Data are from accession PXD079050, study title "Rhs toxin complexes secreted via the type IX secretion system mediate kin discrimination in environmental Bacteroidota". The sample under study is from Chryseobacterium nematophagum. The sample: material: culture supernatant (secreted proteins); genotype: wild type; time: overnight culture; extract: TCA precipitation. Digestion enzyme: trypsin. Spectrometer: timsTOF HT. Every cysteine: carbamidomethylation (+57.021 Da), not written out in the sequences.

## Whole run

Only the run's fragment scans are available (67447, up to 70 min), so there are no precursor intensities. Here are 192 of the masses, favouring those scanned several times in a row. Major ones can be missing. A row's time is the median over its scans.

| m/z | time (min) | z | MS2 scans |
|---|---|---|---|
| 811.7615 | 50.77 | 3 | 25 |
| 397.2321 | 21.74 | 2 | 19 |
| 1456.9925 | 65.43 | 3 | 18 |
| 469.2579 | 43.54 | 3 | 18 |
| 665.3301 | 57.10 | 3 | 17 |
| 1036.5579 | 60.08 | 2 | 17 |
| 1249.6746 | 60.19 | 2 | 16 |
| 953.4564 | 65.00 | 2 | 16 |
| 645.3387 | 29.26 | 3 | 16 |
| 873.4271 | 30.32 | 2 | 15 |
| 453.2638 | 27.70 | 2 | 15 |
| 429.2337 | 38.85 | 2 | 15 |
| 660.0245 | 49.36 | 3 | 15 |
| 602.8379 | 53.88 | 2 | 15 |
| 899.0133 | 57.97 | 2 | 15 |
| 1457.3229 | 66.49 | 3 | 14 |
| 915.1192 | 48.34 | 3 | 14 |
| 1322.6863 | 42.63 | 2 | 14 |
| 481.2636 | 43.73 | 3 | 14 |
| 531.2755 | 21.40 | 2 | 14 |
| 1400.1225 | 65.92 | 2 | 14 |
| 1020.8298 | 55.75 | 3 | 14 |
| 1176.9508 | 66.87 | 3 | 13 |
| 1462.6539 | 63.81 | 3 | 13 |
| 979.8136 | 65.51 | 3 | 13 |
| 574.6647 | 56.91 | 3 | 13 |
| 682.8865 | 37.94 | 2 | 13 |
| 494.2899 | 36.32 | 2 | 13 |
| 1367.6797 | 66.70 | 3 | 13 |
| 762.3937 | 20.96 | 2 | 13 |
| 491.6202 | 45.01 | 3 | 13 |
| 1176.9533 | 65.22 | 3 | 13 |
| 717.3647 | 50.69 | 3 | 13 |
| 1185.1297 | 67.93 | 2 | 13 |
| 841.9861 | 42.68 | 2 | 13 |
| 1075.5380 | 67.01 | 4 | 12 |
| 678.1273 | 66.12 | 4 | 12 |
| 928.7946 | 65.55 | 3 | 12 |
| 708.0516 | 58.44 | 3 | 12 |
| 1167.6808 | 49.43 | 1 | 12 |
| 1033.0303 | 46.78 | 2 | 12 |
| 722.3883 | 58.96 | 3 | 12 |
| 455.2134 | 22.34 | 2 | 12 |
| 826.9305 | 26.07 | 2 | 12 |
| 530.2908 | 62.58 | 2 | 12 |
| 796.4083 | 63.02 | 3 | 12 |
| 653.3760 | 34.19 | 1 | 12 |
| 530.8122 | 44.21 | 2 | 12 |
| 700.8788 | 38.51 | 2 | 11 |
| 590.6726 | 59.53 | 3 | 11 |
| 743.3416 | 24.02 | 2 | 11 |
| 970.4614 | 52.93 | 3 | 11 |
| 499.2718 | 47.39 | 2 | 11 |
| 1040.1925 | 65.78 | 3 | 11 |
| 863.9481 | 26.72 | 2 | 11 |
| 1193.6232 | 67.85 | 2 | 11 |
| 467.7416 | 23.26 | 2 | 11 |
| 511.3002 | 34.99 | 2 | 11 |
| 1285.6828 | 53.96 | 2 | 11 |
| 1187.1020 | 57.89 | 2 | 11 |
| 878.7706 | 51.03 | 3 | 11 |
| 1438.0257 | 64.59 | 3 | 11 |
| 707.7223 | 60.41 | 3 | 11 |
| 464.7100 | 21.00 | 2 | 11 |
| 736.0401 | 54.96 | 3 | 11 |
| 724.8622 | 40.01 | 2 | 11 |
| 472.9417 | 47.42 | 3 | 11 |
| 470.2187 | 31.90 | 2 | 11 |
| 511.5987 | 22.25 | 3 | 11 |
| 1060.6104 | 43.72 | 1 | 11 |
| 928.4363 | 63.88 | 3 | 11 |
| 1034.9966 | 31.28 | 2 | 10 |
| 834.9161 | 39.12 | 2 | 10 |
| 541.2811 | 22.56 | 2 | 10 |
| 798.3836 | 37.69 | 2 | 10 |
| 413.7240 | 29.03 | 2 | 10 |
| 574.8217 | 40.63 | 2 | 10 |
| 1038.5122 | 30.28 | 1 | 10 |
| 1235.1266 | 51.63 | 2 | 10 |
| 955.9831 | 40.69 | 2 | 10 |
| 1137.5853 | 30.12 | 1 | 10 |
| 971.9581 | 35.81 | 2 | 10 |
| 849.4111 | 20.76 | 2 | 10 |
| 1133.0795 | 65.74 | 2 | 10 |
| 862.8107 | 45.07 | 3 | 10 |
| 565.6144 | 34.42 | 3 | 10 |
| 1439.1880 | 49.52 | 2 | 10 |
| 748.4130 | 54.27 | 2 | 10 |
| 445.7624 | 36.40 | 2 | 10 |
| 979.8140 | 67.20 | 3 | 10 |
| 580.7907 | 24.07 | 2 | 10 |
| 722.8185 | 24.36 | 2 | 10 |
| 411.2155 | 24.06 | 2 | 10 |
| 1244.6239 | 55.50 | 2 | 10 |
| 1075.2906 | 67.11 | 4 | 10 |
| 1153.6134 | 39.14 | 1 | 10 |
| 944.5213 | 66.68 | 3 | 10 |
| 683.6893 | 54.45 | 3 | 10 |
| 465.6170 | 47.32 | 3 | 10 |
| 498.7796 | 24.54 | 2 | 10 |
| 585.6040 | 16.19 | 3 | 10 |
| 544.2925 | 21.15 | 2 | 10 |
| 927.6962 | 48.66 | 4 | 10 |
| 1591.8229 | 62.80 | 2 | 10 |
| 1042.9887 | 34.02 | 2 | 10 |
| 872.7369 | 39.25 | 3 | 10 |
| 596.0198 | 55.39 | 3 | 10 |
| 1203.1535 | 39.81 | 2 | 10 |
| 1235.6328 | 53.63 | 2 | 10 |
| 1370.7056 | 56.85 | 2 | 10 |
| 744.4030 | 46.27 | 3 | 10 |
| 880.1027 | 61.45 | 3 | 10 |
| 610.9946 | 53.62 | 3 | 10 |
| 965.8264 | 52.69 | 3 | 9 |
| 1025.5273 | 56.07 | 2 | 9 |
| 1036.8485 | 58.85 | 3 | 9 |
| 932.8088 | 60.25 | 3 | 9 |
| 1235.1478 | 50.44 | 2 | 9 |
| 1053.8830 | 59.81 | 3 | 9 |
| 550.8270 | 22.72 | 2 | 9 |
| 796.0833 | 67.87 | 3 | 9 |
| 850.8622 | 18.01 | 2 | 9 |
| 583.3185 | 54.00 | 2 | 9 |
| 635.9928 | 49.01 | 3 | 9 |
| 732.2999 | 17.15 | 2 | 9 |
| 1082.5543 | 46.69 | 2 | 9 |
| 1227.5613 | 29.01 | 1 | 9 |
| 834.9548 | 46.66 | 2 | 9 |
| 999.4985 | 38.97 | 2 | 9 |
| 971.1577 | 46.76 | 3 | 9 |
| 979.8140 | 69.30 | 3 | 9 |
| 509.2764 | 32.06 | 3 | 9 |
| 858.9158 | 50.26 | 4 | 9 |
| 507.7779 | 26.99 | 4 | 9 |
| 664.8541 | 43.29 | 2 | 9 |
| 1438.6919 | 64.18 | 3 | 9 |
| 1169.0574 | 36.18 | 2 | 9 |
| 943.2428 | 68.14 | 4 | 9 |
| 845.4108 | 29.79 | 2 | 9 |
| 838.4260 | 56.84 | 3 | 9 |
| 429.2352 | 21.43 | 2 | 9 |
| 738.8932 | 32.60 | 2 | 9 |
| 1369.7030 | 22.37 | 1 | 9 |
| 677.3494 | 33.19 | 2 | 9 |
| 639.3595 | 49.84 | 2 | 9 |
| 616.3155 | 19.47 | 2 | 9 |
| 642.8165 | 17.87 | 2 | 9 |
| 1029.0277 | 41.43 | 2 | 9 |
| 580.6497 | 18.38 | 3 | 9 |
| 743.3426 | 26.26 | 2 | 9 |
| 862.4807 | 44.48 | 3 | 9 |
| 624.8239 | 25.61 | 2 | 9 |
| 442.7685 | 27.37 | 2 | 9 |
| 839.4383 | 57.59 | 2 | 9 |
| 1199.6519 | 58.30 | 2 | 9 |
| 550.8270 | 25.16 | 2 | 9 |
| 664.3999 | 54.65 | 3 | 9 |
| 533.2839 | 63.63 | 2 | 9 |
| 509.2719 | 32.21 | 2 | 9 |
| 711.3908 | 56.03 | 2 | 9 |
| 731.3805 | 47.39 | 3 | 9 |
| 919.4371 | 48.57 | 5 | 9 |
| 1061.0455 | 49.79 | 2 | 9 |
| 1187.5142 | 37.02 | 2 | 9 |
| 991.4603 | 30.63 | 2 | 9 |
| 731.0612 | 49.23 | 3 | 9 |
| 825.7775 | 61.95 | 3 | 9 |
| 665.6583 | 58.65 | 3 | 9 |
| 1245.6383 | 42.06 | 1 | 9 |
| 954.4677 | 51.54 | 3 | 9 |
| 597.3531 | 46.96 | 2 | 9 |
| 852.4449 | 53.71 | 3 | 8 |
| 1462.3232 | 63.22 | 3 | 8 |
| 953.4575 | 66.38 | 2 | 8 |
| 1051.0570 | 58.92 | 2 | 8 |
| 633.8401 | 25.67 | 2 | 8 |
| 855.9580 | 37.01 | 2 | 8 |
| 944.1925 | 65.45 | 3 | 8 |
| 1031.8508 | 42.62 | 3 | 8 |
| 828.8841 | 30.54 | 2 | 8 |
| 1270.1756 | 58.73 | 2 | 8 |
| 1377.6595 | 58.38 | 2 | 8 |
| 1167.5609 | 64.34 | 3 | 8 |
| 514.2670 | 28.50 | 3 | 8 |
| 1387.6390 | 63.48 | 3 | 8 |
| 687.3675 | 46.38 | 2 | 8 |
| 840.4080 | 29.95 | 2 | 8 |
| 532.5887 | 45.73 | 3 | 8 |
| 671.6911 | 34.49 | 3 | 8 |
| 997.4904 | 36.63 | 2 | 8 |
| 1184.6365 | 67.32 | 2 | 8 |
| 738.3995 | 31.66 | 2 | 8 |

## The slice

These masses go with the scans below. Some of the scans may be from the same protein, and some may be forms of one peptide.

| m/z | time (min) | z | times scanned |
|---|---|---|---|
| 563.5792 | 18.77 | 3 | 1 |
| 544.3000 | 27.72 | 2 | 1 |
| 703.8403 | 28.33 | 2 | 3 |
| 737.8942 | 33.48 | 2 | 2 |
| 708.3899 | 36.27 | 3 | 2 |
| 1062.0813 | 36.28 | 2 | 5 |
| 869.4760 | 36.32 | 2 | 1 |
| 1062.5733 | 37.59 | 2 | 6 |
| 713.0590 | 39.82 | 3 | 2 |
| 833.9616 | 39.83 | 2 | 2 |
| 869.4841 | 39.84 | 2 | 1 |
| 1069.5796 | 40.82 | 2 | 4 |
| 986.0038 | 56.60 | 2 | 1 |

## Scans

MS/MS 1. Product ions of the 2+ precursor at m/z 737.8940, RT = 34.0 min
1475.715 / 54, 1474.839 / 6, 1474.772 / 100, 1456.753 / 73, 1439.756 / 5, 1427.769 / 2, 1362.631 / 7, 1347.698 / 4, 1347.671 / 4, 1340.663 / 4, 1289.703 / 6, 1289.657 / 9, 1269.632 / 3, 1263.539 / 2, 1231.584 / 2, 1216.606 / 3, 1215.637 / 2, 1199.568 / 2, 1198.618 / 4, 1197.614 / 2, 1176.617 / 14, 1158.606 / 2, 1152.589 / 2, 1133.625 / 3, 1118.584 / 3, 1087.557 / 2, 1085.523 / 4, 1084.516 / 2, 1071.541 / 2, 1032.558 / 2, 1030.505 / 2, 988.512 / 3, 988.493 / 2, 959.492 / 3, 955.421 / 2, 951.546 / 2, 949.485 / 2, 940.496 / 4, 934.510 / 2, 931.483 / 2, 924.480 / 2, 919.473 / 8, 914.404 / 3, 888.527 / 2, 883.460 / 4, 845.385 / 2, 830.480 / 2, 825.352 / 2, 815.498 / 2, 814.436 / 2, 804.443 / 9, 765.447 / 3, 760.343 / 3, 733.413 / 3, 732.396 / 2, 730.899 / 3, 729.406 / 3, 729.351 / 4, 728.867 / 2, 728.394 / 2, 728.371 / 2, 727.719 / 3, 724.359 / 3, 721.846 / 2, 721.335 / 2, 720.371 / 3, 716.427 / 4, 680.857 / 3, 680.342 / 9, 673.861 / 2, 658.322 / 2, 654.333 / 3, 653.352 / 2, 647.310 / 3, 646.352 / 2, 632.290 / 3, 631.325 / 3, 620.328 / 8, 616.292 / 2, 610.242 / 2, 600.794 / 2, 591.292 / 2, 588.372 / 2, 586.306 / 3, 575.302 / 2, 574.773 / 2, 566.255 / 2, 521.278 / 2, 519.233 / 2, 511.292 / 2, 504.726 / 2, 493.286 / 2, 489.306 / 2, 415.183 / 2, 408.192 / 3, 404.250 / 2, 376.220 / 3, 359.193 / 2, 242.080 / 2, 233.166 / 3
Interpretation: QGIGSLDALTDKEK
Match probability: 45%
Close rivals: QGLGSLDALTDKEK [45%]
Annotated peaks (top candidate): y(3) 404.250, y(5) 620.328, y(6) 733.413, y(7) 804.443, y(8) 919.473, y(9) 1032.558, y(11) 1176.617, y(12) 1289.703, y(13)^2 673.861, b(11) 1071.541, y(11)-H2O 1158.606, b(8)-H2O 724.359, precursor 1474.772

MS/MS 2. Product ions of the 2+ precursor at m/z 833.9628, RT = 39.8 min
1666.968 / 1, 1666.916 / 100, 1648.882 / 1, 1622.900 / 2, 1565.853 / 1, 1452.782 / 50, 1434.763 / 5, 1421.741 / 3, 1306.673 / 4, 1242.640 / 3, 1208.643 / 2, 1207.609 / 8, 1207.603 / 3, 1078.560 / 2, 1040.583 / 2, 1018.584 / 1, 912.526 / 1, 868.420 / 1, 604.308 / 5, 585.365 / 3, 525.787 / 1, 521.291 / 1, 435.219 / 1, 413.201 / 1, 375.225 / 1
Interpretation: TIPISDQGRNPIEVK
Match probability: 99%
Annotated peaks: y(3) 375.225, y(5) 585.365, y(8) 912.526, y(9) 1040.583, y(11) 1242.640, y(13) 1452.782, y(14) 1565.853, b(13) 1421.741, y(13)-H2O 1434.763, precursor 1666.916, internal PISD 413.201

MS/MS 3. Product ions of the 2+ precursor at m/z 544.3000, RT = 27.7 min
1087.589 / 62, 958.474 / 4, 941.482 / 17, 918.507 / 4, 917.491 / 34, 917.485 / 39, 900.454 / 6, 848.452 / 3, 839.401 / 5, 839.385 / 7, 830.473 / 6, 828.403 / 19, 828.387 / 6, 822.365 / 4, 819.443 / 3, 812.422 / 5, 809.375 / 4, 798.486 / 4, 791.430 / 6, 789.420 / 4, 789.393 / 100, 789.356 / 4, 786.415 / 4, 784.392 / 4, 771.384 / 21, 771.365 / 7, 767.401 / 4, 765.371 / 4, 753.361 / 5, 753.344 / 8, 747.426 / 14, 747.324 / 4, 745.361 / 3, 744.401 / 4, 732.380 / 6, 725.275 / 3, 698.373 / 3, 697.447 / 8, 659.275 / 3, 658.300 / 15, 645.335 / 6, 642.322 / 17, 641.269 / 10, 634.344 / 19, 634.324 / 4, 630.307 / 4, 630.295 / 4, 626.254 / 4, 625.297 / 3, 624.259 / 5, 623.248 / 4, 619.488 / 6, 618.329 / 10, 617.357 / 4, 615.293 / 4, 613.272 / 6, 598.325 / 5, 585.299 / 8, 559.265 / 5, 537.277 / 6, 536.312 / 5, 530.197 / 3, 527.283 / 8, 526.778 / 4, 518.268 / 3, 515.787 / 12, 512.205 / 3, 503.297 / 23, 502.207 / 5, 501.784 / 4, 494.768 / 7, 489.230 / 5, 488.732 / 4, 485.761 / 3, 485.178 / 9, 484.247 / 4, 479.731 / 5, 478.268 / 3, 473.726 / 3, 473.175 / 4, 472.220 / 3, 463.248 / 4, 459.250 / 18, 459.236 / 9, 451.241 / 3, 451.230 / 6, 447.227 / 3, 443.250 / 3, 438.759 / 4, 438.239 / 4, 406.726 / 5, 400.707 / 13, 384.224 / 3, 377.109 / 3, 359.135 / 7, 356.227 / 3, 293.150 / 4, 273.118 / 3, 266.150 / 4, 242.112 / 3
Interpretation: GLKGNDGWIK
Match probability: 99%
Annotated peaks: y(4) 503.297, y(5) 618.329, y(6) 732.380, y(7) 789.393, y(8) 917.485, y(8)^2 459.250, y(9)^2 515.787, b(4) 356.227, b(6) 585.299, b(6)^2 293.150, b(7) 642.322, b(8) 828.403, b(9) 941.482, y(7)-H2O 771.384, y(8)-NH3 900.454, b(7)-NH3 625.297, precursor 1087.589, internal DGW 359.135, internal DGWI 472.220, internal NDGW 473.175

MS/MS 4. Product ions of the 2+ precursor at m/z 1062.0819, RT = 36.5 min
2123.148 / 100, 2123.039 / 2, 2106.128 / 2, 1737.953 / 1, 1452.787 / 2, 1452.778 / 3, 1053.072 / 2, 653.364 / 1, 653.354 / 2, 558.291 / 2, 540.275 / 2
Interpretation: TGQVATIPISDQGRNPIEVK
Match probability: 60%
Close rivals: another sequence or form [40%]
Annotated peaks: y(13) 1452.778, y(16) 1737.953, b(6) 558.291, b(6)-H2O 540.275, b(7)-H2O 653.364, precursor-H2O^2 1053.072, precursor 2123.148

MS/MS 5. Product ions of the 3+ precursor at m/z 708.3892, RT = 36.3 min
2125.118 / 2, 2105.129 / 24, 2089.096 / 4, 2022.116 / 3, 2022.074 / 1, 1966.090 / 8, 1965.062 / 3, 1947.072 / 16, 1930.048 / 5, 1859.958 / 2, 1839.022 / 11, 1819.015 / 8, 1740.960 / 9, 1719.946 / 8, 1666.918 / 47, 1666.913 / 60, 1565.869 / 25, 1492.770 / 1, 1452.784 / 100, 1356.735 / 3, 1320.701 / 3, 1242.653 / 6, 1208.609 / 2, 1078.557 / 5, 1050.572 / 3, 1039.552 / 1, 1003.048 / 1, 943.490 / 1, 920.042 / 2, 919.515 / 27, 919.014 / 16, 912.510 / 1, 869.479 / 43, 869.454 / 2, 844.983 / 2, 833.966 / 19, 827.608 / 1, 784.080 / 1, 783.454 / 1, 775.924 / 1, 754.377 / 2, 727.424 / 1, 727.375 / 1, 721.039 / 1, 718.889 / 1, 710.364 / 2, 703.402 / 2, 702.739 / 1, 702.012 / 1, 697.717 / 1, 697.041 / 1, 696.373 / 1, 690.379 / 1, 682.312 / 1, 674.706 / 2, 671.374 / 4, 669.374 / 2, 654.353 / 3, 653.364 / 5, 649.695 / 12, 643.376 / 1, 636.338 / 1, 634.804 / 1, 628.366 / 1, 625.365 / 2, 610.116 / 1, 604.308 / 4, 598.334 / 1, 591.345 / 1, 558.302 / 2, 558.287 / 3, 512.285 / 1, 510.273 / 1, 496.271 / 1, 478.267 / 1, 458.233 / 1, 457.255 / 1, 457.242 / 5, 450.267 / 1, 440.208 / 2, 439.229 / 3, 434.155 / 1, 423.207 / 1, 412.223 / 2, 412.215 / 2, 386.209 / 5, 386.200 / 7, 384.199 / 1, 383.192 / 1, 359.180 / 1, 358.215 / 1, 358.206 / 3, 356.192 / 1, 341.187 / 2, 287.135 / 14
Against scan 2, the neutral mass is about 456.23 Da heavier. The peaks in common include that scan's y(11), y(13) and y(14).
Interpretation: TGQVATIPISDQGRNPIEVK
Match probability: 90%
Annotated peaks: y(11) 1242.653, y(13) 1452.784, y(14) 1565.869, y(15) 1666.913, y(15)^2 833.966, y(16)^2 869.479, y(17)^2 919.014, y(18) 1965.062, y(19) 2022.116, y(19)^3 674.706, b(3) 287.135, b(4) 386.200, b(5) 457.242, b(6) 558.287, b(7) 671.374, y(9)-NH3^2 512.285, y(12)-H2O^2 669.374, y(16)-H2O 1719.946, y(17)-H2O 1819.015, y(18)-H2O 1947.072, y(19)-NH3^2 1003.048, b(5)-H2O 439.229, b(5)-NH3 440.208, b(7)-H2O 653.364, b(7)-NH3 654.353, b(18)-H2O 1859.958, a(4) 358.206, a(7) 643.376, internal GQVA 356.192, y(17)^2 M+1 919.515

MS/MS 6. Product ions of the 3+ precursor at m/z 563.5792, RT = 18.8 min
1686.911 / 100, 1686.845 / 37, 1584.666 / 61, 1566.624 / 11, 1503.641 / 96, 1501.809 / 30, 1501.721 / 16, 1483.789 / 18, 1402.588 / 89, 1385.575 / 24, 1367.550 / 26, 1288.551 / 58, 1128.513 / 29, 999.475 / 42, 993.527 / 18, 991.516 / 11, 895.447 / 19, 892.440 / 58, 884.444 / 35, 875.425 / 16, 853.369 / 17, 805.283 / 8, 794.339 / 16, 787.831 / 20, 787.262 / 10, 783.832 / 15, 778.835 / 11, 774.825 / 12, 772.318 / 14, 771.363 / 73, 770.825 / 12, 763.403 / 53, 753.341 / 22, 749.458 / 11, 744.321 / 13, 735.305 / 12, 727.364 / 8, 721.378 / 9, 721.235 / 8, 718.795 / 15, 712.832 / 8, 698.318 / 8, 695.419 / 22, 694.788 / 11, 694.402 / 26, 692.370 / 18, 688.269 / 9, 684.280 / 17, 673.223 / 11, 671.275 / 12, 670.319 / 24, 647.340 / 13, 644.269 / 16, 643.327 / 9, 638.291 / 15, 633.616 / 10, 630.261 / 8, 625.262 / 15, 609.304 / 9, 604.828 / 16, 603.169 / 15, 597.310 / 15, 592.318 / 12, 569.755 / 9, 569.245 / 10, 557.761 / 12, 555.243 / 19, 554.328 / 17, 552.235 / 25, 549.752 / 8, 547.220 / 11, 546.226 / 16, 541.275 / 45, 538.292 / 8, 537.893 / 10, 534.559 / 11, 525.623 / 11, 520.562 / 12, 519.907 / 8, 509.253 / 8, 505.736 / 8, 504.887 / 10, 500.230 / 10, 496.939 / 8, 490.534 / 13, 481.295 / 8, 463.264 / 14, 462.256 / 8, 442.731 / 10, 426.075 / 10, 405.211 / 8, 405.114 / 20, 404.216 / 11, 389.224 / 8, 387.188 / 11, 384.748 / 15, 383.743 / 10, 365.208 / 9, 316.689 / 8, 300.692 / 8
Interpretation: NATNCEDITEHQEK
Match probability: 99%
Annotated peaks: y(3) 404.216, y(4) 541.275, y(5) 670.319, y(6) 771.363, y(7) 884.444, y(7)^2 442.731, y(8) 999.475, y(9) 1128.513, y(10) 1288.551, y(11) 1402.588, y(12) 1503.641, y(13)^2 787.831, b(7) 805.283, y(3)-NH3 387.188, y(6)-H2O 753.341, y(11)-NH3 1385.575, y(13)-H2O^2 778.835, b(6)-NH3 673.223, b(7)-H2O 787.262

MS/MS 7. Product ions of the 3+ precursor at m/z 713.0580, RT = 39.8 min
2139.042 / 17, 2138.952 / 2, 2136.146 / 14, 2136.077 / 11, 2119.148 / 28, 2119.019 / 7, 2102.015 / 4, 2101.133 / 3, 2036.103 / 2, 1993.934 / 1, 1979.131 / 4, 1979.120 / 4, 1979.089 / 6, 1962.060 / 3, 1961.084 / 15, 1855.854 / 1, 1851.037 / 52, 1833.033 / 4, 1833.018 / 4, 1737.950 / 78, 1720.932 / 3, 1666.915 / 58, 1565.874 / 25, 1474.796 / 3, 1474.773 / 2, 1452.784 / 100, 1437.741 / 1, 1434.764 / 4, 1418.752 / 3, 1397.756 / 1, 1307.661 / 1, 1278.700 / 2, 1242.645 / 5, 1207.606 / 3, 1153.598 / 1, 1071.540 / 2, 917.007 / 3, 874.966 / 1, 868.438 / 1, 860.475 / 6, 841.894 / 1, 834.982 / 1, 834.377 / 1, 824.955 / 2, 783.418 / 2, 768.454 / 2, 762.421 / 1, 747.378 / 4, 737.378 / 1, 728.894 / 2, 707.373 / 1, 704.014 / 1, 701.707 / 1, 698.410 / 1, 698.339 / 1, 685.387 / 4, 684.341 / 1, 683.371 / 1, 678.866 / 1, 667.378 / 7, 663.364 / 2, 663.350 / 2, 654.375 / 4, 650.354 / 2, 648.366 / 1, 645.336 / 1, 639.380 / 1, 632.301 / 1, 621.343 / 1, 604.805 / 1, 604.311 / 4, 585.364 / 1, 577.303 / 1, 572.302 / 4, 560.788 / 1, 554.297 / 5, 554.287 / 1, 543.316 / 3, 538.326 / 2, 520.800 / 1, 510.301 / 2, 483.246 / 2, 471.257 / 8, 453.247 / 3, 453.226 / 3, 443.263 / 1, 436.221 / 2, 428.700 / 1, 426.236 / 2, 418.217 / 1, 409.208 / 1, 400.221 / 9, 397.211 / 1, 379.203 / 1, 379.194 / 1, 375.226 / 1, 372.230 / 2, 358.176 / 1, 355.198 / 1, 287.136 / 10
Interpretation: TGQLATIPISDQGRNPIEVK
Match probability: 50%
Close rivals: TGQIATIPISDQGRNPIEVK [50%]
Annotated peaks (top candidate): y(3) 375.226, y(5) 585.364, y(9)^2 520.800, y(11) 1242.645, y(13) 1452.784, y(14) 1565.874, y(15) 1666.915, y(16) 1737.950, y(17) 1851.037, y(18) 1979.089, y(19) 2036.103, b(3) 287.136, b(4) 400.221, b(5) 471.257, b(6) 572.302, b(7) 685.387, y(13)-H2O 1434.764, y(15)-H2O^2 824.955, y(16)-NH3 1720.932, y(16)-H2O^2 860.475, y(17)-H2O 1833.018, y(17)-H2O^2 917.007, y(18)-H2O 1961.084, y(18)-NH3 1962.060, b(5)-H2O 453.247, b(6)-H2O 554.297, b(7)-H2O 667.378, a(5) 443.263, precursor-NH3^3 707.373

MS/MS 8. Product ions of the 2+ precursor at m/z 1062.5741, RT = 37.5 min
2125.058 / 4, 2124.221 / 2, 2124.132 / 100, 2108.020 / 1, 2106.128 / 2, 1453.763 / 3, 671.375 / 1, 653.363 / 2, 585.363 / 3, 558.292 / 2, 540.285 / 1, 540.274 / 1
Interpretation: TGQVATIPISDQ(deam)GRNPIEVK
Match probability: 25%
Close rivals: TGQVATIPISDQGRN(deam)PIEVK [25%]; another sequence or form [50%]
Annotated peaks (top candidate): y(5) 585.363, y(13) 1453.763, b(6) 558.292, b(7) 671.375, b(6)-H2O 540.274, b(7)-H2O 653.363, precursor 2124.132

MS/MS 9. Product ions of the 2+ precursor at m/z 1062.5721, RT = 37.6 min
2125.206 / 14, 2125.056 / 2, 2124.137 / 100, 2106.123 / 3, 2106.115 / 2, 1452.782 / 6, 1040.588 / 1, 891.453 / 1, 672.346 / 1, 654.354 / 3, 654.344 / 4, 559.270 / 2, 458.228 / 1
Compared with scan 5, this peptide measures about 0.98 Da heavier. The peaks in common include scan 5's y(13). Moved by the same mass: scan 5's b(5) to 458.228, b(6) to 559.270, b(7) to 672.346.
Interpretation: TGQ(deam)VATIPISDQGRNPIEVK
Match probability: 55%
Close rivals: another sequence or form [45%]
Annotated peaks: y(9) 1040.588, y(13) 1452.782, b(5) 458.228, b(6) 559.270, b(7) 672.346, b(7)-H2O 654.344, precursor 2124.137

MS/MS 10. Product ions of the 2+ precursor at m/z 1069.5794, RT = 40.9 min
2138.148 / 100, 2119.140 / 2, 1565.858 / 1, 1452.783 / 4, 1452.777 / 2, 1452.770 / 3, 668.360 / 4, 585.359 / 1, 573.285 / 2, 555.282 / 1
Interpretation: TGQ(deam)LATIPISDQGRNPIEVK
Match probability: 30%
Close rivals: TGQ(deam)IATIPISDQGRNPIEVK [30%]; another sequence or form [40%]
Annotated peaks (top candidate): y(5) 585.359, y(13) 1452.783, y(14) 1565.858, b(6) 573.285, b(6)-H2O 555.282, b(7)-H2O 668.360, precursor 2138.148

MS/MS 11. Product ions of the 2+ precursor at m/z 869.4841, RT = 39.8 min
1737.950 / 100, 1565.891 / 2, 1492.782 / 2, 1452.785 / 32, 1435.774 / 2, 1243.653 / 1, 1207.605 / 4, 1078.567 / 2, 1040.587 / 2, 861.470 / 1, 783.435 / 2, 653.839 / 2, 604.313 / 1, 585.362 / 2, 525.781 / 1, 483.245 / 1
Against scan 2, this peptide measures about 71.04 Da heavier. Recurring here: that scan's y(5), y(9) and y(13). Shifted by that mass: scan 2's b(13) to 1492.782 (b(14) here).
Interpretation: ATIPISDQGRNPIEVK
Match probability: 90%
Annotated peaks: y(5) 585.362, y(9) 1040.587, y(13) 1452.785, y(14)^2 783.435, b(14) 1492.782, precursor 1737.950

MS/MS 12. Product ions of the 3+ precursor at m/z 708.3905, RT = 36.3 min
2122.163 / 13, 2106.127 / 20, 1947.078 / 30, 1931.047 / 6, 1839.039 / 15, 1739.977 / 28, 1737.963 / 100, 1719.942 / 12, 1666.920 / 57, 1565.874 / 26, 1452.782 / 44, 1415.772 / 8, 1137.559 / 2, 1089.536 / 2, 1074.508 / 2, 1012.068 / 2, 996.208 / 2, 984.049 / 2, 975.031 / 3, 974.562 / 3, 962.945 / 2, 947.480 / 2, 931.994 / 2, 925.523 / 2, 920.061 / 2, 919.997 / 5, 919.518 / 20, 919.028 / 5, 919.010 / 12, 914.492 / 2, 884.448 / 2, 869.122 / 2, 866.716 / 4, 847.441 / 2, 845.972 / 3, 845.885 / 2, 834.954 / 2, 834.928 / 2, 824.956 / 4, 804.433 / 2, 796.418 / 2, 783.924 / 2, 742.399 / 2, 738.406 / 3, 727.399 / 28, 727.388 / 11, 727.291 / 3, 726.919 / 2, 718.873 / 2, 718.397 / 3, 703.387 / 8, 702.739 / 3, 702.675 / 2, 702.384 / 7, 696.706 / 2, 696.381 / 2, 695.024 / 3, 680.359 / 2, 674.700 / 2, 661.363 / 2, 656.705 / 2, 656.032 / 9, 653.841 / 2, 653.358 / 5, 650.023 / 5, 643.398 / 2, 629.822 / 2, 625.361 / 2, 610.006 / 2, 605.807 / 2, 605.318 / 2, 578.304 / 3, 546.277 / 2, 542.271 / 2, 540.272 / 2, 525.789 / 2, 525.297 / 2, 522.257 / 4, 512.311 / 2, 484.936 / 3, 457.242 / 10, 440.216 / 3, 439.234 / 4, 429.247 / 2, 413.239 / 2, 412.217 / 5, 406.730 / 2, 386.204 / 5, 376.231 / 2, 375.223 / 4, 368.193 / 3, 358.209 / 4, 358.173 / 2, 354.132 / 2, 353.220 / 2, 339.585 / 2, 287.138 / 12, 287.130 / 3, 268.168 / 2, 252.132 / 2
The same precursor as scan 5 and at about the same time. Recurring here: that scan's b(3), b(4), b(5), y(13), y(14), y(15) and y(17)^2.
Interpretation: TGQVATIPISDQGRNPIEVK
Match probability: 90%
Annotated peaks: y(3) 375.223, y(10)^2 578.304, y(13) 1452.782, y(14) 1565.874, y(15) 1666.920, y(16) 1737.963, y(17)^2 919.010, b(3) 287.138, b(4) 386.204, b(5) 457.242, y(15)-H2O^2 824.956, y(16)-H2O 1719.942, y(18)-H2O 1947.078, b(4)-H2O 368.193, b(5)-H2O 439.234, b(5)-NH3 440.216, b(6)-H2O 540.272, b(7)-H2O 653.358, a(4) 358.209, a(5) 429.247, precursor-H2O^3 702.384, y(17)^2 M+1 919.518

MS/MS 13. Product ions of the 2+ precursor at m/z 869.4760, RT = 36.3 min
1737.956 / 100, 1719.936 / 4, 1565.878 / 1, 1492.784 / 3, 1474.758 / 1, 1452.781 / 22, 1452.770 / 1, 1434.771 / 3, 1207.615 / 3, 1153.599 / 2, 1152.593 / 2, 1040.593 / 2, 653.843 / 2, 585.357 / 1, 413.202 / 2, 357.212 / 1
Same precursor as scan 11, but 4 min earlier. Shared peaks include that scan's b(14), y(5), y(9) and y(13).
Interpretation: ATIPISDQGRNPIEVK
Match probability: 90%
Annotated peaks: y(5) 585.357, y(9) 1040.593, y(13) 1452.781, y(14) 1565.878, b(11) 1153.599, b(14) 1492.784, y(3)-H2O 357.212, y(13)-H2O 1434.771, b(14)-H2O 1474.758, precursor 1737.956, internal PISD 413.202

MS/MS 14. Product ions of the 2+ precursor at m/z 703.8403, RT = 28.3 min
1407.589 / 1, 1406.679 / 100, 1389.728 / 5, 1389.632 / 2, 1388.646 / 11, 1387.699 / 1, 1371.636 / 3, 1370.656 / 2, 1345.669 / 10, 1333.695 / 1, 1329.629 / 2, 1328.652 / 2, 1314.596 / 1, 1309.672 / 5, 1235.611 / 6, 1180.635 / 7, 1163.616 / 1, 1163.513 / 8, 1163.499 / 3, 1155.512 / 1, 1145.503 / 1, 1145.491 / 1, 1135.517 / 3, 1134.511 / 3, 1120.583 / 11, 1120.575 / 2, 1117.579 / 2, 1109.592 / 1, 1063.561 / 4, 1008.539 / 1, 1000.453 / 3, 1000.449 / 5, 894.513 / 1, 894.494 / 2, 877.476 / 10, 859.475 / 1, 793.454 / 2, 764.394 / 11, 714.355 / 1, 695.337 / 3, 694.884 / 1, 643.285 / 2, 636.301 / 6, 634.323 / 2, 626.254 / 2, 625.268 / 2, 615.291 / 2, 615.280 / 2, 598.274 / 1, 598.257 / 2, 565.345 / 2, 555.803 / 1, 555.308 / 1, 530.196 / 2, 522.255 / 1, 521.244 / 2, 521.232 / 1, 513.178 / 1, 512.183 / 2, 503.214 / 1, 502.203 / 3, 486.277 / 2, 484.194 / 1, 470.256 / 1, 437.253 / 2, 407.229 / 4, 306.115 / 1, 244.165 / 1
Interpretation: GNDGWIKNDYPK
Match probability: 99%
Annotated peaks: y(2) 244.165, y(3) 407.229, y(4) 522.255, y(5) 636.301, y(6) 764.394, y(7) 877.476, y(8) 1063.561, y(9) 1120.575, y(10) 1235.611, b(5) 530.196, b(6) 643.285, b(9) 1000.449, b(10) 1163.513, y(7)-H2O 859.475, b(5)-H2O 512.183, b(5)-NH3 513.178, b(6)-H2O 625.268, b(6)-NH3 626.254, b(10)-H2O 1145.503, a(5) 502.203, a(6) 615.291, a(10) 1135.517, precursor 1406.679, internal KNDY 521.232

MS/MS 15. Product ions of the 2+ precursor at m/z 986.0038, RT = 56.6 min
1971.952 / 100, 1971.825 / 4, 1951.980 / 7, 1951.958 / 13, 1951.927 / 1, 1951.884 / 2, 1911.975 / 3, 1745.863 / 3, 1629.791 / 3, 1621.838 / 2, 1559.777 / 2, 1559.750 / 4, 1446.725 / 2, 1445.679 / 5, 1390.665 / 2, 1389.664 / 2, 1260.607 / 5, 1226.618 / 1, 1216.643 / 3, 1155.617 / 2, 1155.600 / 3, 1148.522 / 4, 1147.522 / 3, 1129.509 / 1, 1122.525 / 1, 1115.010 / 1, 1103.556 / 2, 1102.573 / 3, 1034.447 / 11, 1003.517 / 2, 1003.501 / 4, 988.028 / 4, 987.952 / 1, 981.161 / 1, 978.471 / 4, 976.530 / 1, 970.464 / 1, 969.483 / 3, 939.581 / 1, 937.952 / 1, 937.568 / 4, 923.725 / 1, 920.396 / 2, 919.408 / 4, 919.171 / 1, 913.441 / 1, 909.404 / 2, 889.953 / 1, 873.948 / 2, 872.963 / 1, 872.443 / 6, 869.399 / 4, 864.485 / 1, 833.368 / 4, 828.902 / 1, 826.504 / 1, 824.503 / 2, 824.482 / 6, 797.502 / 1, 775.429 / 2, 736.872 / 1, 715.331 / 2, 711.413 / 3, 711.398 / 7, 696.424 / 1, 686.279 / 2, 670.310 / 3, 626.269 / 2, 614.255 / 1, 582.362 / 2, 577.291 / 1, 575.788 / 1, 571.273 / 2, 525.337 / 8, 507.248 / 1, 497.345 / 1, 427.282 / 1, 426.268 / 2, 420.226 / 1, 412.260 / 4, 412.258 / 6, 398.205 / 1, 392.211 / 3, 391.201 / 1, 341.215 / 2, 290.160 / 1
Interpretation: VQIALGEIINSYYDSGTK
Match probability: 99%
Annotated peaks: y(4) 392.211, y(5) 507.248, y(6) 670.310, y(7) 833.368, y(8) 920.396, y(9) 1034.447, y(10) 1147.522, y(11) 1260.607, y(12) 1389.664, y(14) 1559.750, y(16)^2 872.443, b(3) 341.215, b(4) 412.258, b(5) 525.337, b(6) 582.362, b(7) 711.398, b(8) 824.482, b(9) 937.568, y(10)-H2O 1129.509, y(13)-NH3^2 715.331, a(5) 497.345, internal QIAL 426.268, y(12) M+1 1390.665

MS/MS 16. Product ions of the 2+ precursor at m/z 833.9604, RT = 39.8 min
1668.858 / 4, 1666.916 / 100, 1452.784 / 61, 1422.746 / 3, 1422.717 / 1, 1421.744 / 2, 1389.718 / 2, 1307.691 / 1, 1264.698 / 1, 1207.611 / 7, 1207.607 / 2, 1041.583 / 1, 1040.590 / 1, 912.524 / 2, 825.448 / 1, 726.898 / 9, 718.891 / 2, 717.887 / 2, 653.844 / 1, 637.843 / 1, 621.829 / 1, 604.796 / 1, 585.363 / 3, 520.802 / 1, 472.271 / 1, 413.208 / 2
Same precursor as scan 2 and at about the same time. Shared peaks include that scan's b(13), y(5), y(8), y(9) and y(13).
Interpretation: TIPISDQGRNPIEVK
Match probability: 90%
Annotated peaks: y(5) 585.363, y(8) 912.524, y(9) 1040.590, y(9)^2 520.802, y(11)^2 621.829, y(13) 1452.784, y(13)^2 726.898, b(13) 1421.744, y(13)-H2O^2 717.887, b(12)-H2O^2 637.843, precursor-NH3^2 825.448, precursor 1666.916, internal PISD 413.208, b(13) M+1 1422.746

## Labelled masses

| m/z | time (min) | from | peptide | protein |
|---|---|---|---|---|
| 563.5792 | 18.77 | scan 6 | NATNCEDITEHQEK | Streptolysin O (A0A3M7LEK3) |
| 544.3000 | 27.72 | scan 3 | GLKGNDGWIK | Streptolysin O (A0A3M7LEK3) |
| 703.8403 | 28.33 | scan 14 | GNDGWIKNDYPK | Streptolysin O (A0A3M7LEK3) |
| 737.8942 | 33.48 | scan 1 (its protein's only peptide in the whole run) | QGIGSLDALTDKEK (I or L uncertain) | Iron-regulated protein (A0A3M7TGN1) (rests on one peptide) |
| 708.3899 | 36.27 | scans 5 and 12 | TGQVATIPISDQGRNPIEVK | Streptolysin O (A0A3M7LEK3) |
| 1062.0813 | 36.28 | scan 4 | TGQVATIPISDQGRNPIEVK (uncertain) | Streptolysin O (A0A3M7LEK3), if the peptide is right |
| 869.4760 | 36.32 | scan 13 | ATIPISDQGRNPIEVK | Streptolysin O (A0A3M7LEK3) |
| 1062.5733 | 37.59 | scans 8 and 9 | TGQ(deam)VATIPISDQGRNPIEVK (uncertain) | Streptolysin O (A0A3M7LEK3), if the peptide is right |
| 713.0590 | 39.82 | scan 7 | TGQLATIPISDQGRNPIEVK (I or L uncertain) | a variant or close relative of Streptolysin O (A0A3M7LEK3) |
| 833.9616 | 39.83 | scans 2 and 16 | TIPISDQGRNPIEVK | Streptolysin O (A0A3M7LEK3) |
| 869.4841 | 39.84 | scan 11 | ATIPISDQGRNPIEVK | Streptolysin O (A0A3M7LEK3) |
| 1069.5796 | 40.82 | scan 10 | TGQ(deam)LATIPISDQGRNPIEVK (only a guess) | a variant or close relative of Streptolysin O (A0A3M7LEK3), if the peptide is right |
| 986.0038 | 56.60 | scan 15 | VQIALGEIINSYYDSGTK | Streptolysin O (A0A3M7LEK3) |

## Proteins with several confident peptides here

- Scans 2, 3, 5, 6, 7, 11, 12, 13, 14, 15 and 16: 8 peptides of Streptolysin O (D1632_04100, A0A3M7LEK3) or of its close relatives. Scans 4, 8, 9 and 10 may belong here too.